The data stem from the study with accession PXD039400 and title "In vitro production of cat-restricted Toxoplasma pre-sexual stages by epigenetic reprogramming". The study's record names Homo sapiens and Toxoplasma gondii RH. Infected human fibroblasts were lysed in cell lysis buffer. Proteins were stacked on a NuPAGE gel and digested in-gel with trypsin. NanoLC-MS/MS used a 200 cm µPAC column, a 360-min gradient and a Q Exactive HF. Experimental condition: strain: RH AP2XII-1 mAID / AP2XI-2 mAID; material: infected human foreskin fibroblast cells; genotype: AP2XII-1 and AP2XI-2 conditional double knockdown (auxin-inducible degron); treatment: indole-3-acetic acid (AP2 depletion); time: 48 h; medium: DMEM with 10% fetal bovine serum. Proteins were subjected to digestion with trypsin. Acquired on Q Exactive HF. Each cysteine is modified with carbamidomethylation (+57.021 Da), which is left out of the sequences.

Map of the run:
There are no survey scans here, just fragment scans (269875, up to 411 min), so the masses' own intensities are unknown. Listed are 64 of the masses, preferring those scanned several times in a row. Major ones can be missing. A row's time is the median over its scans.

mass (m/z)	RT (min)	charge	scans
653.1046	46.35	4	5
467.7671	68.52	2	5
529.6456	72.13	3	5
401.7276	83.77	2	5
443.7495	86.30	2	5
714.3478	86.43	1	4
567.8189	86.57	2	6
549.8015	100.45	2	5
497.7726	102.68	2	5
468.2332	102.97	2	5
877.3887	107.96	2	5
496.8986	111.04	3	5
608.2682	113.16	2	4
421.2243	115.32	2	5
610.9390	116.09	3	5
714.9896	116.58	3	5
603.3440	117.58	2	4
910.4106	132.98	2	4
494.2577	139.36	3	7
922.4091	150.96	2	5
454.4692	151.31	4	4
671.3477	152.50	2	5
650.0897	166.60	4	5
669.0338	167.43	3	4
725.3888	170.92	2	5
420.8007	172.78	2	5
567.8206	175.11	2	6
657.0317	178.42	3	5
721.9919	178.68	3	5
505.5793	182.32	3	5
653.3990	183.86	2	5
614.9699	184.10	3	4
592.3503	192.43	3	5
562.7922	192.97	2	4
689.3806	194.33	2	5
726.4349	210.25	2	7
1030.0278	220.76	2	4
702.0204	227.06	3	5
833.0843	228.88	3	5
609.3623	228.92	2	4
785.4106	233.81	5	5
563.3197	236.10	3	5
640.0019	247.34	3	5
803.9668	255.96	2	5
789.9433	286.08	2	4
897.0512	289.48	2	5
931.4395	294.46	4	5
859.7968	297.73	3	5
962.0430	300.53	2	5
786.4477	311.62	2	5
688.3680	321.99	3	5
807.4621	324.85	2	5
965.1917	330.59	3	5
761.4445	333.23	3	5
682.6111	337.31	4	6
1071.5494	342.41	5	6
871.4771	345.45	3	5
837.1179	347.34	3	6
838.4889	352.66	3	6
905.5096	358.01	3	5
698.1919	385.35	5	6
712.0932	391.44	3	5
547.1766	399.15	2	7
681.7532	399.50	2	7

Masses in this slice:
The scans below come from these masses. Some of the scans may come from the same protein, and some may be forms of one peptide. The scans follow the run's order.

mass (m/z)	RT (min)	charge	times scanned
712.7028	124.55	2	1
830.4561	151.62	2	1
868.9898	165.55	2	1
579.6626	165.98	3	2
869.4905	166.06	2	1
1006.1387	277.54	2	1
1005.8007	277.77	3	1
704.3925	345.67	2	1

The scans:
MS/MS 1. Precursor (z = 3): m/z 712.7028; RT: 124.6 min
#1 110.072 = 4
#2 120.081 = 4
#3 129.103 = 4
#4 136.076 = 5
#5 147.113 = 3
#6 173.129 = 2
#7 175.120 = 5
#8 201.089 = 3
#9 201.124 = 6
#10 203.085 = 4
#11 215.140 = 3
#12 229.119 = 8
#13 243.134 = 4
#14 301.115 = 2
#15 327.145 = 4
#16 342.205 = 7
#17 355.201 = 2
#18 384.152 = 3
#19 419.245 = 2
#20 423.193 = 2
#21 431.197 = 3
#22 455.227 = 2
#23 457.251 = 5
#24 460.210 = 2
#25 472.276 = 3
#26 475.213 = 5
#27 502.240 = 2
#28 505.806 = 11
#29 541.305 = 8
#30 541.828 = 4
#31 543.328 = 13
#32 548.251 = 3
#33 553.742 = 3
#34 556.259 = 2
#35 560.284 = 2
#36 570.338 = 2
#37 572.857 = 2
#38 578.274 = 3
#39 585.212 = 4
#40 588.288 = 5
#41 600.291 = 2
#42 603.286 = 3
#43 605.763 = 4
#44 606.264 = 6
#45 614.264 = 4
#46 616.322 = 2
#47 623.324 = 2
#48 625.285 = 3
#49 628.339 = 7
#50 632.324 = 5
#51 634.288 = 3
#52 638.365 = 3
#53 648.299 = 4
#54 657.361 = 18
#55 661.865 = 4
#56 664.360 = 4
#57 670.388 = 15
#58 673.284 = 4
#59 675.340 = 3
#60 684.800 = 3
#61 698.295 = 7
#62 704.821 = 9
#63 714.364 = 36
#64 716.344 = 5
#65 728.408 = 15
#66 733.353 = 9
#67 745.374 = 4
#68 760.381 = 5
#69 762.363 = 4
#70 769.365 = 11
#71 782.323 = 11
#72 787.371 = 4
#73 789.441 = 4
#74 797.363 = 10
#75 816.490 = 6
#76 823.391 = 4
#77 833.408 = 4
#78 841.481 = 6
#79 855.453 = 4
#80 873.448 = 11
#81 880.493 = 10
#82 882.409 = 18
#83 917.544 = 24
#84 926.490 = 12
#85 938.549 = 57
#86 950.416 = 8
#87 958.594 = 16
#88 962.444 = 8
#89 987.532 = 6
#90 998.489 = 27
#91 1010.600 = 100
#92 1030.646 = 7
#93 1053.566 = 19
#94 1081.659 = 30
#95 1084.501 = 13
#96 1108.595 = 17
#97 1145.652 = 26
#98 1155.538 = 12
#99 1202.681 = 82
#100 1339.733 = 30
Suggested sequence: M[+15.9949]HDANLVHGDLTTSNLLLR
Estimated confidence: 99%
Explained peaks: 110.07 = imm H, 175.12 = y1, 301.12 = internal-DAN, 553.74 = b10^2, 585.21 = b5, 661.87 = y12-NH3^2, 698.30 = b6, 769.37 = a7, 797.36 = b7, 816.49 = y7, 917.54 = y8, 926.49 = y17^2, 1145.65 = y10, 1202.68 = y11, 1339.73 = y12

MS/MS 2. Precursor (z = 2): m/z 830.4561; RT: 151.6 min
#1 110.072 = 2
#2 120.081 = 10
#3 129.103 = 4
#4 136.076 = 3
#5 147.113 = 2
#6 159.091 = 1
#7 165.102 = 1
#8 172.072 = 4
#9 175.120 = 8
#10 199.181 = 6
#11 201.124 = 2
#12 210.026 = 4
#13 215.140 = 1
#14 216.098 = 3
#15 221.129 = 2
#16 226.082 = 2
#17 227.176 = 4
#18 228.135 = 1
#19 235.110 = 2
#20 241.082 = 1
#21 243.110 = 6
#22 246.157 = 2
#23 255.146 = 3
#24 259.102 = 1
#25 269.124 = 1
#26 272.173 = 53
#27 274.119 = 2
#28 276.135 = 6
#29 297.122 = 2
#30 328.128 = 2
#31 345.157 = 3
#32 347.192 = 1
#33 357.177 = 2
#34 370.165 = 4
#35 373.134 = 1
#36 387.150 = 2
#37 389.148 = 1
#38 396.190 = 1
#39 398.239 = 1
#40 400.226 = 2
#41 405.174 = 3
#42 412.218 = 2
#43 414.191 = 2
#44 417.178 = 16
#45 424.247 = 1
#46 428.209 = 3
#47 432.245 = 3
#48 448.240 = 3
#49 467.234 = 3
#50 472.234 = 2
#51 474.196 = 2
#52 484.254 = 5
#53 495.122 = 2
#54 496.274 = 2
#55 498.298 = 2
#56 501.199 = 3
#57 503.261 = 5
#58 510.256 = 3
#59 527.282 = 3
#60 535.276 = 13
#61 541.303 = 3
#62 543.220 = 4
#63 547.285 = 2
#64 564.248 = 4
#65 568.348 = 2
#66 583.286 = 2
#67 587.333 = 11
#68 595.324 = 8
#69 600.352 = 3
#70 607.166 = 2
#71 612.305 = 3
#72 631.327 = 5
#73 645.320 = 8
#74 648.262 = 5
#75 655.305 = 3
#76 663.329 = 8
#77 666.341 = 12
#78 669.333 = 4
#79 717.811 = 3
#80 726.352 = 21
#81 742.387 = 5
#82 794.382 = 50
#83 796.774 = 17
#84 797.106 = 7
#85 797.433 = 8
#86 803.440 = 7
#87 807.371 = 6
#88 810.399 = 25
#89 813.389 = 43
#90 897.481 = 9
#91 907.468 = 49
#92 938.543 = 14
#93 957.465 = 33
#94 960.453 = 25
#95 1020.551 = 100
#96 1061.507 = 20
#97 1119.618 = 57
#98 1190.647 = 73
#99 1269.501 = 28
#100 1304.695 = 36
Suggested sequence: LLENAVLLYQGAEAR
Estimated confidence: 99%
Explained peaks: 136.08 = imm Y, 175.12 = y1, 199.18 = a2, 227.18 = b2, 246.16 = y2, 357.18 = internal-LEN, 398.24 = internal-NAVL, 503.26 = y5, 541.30 = b5, 794.38 = y7, 907.47 = y8, 1020.55 = y9, 1119.62 = y10, 1190.65 = y11, 1304.70 = y12

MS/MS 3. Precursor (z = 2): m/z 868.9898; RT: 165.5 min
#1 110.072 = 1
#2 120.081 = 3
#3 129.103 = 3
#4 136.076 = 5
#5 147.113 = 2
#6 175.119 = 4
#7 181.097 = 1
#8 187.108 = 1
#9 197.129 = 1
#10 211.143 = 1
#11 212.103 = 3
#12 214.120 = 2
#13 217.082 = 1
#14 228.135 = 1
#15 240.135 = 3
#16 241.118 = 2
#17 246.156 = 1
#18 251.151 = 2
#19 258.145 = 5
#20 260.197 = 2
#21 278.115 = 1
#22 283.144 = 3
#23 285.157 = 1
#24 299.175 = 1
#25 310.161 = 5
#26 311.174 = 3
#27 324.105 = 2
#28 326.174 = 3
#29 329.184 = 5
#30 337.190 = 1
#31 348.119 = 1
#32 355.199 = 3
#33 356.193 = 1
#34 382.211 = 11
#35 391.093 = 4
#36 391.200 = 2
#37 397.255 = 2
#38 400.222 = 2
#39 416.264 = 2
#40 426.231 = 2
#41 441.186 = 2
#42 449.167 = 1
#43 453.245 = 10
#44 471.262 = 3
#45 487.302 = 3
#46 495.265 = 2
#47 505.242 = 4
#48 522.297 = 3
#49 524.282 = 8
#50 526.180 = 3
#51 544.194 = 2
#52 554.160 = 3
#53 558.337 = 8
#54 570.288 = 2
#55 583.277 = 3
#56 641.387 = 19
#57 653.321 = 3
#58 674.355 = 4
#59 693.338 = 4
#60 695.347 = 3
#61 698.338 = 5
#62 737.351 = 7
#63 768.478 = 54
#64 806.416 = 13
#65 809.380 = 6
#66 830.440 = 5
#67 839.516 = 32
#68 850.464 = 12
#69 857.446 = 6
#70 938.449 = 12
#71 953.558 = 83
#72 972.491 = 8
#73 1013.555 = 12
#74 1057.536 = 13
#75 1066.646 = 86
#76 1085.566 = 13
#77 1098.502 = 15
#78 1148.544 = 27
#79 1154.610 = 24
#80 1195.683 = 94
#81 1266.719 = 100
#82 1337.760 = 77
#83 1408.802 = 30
Suggested sequence: SVAAAAAELNAPLAAAVAR
Estimated confidence: 99%
Explained peaks: 175.12 = y1, 187.11 = b2, 211.14 = internal-PL, 214.12 = internal-AAA, 228.14 = internal-LN, 240.14 = b3-H2O, 246.16 = y2, 258.15 = b3, 283.14 = internal-NAP, 285.16 = internal-AAAA, 299.18 = internal-LNA, 311.17 = b4-H2O, 329.18 = b4, 382.21 = b5-H2O, 400.22 = b5, 416.26 = y4, 453.25 = b6-H2O, 471.26 = b6, 487.30 = y5, 524.28 = b7-H2O, 558.34 = y6, 653.32 = b8-H2O, 768.48 = y8, 839.52 = y9, 953.56 = y10, 1066.65 = y11, 1195.68 = y12, 1266.72 = y13, 1337.76 = y14, 1408.80 = y15

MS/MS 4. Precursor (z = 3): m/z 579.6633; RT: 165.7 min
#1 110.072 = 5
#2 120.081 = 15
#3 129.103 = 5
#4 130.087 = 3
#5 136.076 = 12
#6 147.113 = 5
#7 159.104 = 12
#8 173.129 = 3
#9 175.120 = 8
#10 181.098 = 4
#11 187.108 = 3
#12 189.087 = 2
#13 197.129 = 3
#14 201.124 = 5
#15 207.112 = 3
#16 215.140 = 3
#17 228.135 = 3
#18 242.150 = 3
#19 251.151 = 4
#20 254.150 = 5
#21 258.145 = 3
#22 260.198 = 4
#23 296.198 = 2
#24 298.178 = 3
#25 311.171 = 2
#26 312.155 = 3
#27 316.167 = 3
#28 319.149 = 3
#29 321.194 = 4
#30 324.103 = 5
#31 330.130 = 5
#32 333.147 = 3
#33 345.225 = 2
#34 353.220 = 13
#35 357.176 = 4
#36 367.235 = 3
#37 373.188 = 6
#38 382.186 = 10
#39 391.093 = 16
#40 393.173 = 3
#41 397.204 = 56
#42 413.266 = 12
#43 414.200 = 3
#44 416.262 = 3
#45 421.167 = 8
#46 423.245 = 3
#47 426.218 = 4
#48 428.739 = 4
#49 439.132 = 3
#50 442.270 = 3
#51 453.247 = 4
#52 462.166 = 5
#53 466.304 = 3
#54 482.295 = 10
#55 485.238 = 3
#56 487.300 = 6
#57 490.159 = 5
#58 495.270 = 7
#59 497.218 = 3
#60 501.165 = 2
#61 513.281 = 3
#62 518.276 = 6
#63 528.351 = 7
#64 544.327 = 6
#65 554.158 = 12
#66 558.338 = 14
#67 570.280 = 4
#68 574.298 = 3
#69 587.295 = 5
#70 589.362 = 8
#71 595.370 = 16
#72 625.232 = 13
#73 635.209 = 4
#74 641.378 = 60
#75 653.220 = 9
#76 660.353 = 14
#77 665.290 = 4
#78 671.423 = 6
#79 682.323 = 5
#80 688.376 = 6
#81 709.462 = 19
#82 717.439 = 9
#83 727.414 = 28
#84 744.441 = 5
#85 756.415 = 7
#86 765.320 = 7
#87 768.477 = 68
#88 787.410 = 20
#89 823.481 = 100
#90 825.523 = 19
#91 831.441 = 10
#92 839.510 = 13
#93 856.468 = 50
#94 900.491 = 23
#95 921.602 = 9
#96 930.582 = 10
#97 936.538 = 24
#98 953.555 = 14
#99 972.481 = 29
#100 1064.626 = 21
The same neutral mass as scan 3, at another charge and at about the same time. Shared peaks include that scan's b3, y1, y4, y5, y6, y8, y9 and y10.
Suggested sequence: SVAAAAAELNAPLAAAVAR
Estimated confidence: 99%
Explained peaks: 175.12 = y1, 187.11 = b2, 258.15 = b3, 311.17 = b4-H2O, 345.23 = y3, 416.26 = y4, 453.25 = b6-H2O, 487.30 = y5, 558.34 = y6, 671.42 = y7, 768.48 = y8, 839.51 = y9, 936.54 = y10-NH3, 953.56 = y10
Apparently also in the isolation window: YCDDVLDTDPFHLK, 3+, precursor 579.93. Ions: 147.11 = y1, 260.20 = y2, 324.10 = b2, 439.13 = b3, 544.33 = y4, 554.16 = b4, 641.38 = y5, 653.22 = b5, 972.48 = y8

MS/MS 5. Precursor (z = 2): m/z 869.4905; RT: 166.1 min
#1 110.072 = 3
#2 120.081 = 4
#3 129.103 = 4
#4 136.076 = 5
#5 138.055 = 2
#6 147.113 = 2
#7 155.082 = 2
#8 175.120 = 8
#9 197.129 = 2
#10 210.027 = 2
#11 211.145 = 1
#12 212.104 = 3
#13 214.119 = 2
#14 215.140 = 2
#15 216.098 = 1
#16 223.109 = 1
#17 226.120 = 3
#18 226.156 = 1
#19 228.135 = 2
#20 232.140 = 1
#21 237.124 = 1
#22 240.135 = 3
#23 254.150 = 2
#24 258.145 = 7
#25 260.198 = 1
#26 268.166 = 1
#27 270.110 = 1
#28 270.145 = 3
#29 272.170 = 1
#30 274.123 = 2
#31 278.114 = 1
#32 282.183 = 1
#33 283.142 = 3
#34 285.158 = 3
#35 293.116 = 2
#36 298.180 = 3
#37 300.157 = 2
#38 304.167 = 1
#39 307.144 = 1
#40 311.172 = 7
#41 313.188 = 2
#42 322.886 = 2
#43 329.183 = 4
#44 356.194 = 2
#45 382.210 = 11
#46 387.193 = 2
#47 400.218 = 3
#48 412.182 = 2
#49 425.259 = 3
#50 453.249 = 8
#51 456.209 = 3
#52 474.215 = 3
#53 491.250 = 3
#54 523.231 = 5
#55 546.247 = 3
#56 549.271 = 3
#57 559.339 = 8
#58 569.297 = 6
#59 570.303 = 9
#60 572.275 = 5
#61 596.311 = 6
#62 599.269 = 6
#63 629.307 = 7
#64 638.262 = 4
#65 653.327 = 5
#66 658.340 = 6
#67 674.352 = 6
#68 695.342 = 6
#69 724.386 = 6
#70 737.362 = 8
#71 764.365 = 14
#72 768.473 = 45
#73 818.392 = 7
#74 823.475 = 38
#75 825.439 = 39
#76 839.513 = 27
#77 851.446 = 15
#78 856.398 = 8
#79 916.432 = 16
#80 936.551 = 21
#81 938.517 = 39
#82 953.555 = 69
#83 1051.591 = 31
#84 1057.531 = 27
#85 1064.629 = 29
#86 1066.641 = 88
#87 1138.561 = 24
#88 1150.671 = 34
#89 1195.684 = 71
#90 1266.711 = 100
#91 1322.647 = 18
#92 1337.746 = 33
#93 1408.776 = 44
Suggested sequence: SVAAAAAELNAPLAAAVAR isolated at M+1
Estimated confidence: 99%
Explained peaks: 175.12 = y1, 211.15 = internal-PL, 214.12 = internal-AAA, 228.14 = internal-LN, 240.14 = b3-H2O, 258.15 = b3, 282.18 = internal-APL, 283.14 = internal-NAP, 285.16 = internal-AAAA, 311.17 = b4-H2O, 313.19 = internal-VAAA, 329.18 = b4, 382.21 = b5-H2O, 400.22 = b5, 453.25 = b6-H2O, 653.33 = b8-H2O, 768.47 = y8, 839.51 = y9, 953.56 = y10, 1066.64 = y11, 1195.68 = y12, 1266.71 = y13, 1337.75 = y14, 1408.78 = y15

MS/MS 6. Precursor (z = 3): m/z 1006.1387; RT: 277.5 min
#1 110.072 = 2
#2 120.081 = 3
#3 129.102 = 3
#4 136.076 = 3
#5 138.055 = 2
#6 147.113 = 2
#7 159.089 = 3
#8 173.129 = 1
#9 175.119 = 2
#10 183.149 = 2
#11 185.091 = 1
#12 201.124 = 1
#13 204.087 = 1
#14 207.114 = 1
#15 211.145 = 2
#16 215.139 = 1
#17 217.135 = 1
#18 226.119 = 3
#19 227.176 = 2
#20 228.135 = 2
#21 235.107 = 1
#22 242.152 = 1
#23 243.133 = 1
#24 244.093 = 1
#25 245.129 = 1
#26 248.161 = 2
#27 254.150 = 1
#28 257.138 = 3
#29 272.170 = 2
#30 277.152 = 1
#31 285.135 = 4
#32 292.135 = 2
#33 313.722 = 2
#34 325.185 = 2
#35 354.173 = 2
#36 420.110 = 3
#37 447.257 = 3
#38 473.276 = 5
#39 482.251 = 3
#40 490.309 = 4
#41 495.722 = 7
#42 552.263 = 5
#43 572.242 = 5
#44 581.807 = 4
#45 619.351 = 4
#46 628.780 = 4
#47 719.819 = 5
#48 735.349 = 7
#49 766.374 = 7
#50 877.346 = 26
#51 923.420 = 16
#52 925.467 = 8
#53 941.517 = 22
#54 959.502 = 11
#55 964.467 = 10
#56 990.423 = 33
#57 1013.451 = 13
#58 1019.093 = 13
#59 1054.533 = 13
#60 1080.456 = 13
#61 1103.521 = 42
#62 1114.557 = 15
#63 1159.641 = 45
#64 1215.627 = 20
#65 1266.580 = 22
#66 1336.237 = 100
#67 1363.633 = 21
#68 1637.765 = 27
Suggested sequence: HFEDAYNLLYILCGEDHDYTVAAGTK isolated at M+1
Estimated confidence: 90%
Explained peaks: 110.07 = imm H, 120.08 = imm F, 129.10 = y1-H2O, 136.08 = imm Y, 147.11 = y1, 242.15 = internal-VAA, 248.16 = y2, 257.14 = a2, 285.14 = b2, 447.26 = y5, 495.72 = b8^2, 552.26 = b9^2, 877.35 = b7, 925.47 = y9, 990.42 = b8, 1103.52 = b9, 1266.58 = b10, 1363.63 = y13

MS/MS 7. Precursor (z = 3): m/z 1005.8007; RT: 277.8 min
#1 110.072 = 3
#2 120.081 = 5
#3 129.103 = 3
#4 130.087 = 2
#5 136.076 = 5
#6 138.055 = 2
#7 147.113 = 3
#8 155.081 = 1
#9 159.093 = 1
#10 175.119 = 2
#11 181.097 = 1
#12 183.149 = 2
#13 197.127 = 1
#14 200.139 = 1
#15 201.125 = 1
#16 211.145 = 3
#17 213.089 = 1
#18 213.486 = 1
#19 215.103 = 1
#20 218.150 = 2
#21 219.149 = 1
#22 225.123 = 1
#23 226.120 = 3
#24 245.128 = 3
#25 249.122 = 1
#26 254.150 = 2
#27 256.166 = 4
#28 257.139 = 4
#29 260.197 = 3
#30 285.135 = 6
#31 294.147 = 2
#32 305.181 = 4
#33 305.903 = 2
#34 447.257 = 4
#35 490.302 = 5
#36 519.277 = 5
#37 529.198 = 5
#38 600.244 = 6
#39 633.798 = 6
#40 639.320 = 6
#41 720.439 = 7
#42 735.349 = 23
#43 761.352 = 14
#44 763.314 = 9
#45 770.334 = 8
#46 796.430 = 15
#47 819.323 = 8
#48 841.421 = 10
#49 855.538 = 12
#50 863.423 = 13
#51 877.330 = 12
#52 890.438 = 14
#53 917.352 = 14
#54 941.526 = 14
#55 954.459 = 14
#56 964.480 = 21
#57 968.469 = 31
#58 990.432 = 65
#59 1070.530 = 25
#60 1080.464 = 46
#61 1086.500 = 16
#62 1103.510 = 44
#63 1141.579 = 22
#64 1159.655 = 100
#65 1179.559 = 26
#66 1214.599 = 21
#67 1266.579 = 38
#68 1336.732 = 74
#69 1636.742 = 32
Suggested sequence: HFEDAYNLLYILCGEDHDYTVAAGTK
Estimated confidence: 90%
Explained peaks: 110.07 = imm H, 120.08 = imm F, 129.10 = y1-H2O, 130.09 = y1-NH3, 136.08 = imm Y, 147.11 = y1, 257.14 = a2, 285.14 = b2, 305.18 = y3, 447.26 = y5, 529.20 = b4, 600.24 = b5, 633.80 = b10^2, 763.31 = b6, 990.43 = b8, 1086.50 = b9-NH3, 1103.51 = b9, 1266.58 = b10, 1636.74 = y15

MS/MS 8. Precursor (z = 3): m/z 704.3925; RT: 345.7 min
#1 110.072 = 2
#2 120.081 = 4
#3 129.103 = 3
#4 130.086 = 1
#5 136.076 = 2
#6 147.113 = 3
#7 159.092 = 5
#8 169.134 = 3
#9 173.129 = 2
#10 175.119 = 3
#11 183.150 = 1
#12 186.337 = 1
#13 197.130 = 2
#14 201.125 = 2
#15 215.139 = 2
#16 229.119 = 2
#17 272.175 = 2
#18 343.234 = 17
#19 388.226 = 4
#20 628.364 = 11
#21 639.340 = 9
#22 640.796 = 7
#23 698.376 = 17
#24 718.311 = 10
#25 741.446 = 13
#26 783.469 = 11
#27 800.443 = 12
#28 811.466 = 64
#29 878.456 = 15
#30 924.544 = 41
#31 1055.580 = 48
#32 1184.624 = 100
Suggested sequence: RLEEGLILMEWIEGVPVK
Estimated confidence: 99%
Explained peaks: 129.10 = y1-H2O, 130.09 = y1-NH3, 147.11 = y1, 159.09 = imm W, 343.23 = y3, 628.36 = y6, 698.38 = b6, 741.45 = y7, 783.47 = a7, 811.47 = b7, 924.54 = b8, 1055.58 = b9, 1184.62 = b10

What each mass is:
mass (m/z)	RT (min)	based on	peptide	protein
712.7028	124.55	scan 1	M[+15.9949]HDANLVHGDLTTSNLLLR	non-specific serine/threonine protein kinase (A0A7J6JVG8)
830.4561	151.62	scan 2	LLENAVLLYQGAEAR	non-specific serine/threonine protein kinase (A0A7J6JVG8)
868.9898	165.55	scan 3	SVAAAAAELNAPLAAAVAR	non-specific serine/threonine protein kinase (A0A7J6JVG8)
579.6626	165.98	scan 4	SVAAAAAELNAPLAAAVAR	non-specific serine/threonine protein kinase (A0A7J6JVG8)
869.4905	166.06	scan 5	SVAAAAAELNAPLAAAVAR isolated at M+1	non-specific serine/threonine protein kinase (A0A7J6JVG8)
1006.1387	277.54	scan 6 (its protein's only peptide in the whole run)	HFEDAYNLLYILCGEDHDYTVAAGTK isolated at M+1	Apical complex lysine methyltransferase (B9Q0K5) (rests on one peptide)
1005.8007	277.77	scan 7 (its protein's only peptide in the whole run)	HFEDAYNLLYILCGEDHDYTVAAGTK	Apical complex lysine methyltransferase (B9Q0K5) (rests on one peptide)
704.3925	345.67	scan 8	RLEEGLILMEWIEGVPVK	non-specific serine/threonine protein kinase (A0A7J6JVG8)

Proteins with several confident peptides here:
- Scans 1, 2, 3, 4, 5 and 8: 4 peptides of non-specific serine/threonine protein kinase (TGRH88_064970, A0A7J6JVG8, Toxoplasma gondii). These scans cover residues 53-67, 195-212, 361-379 and 411-429 of its 602 residues.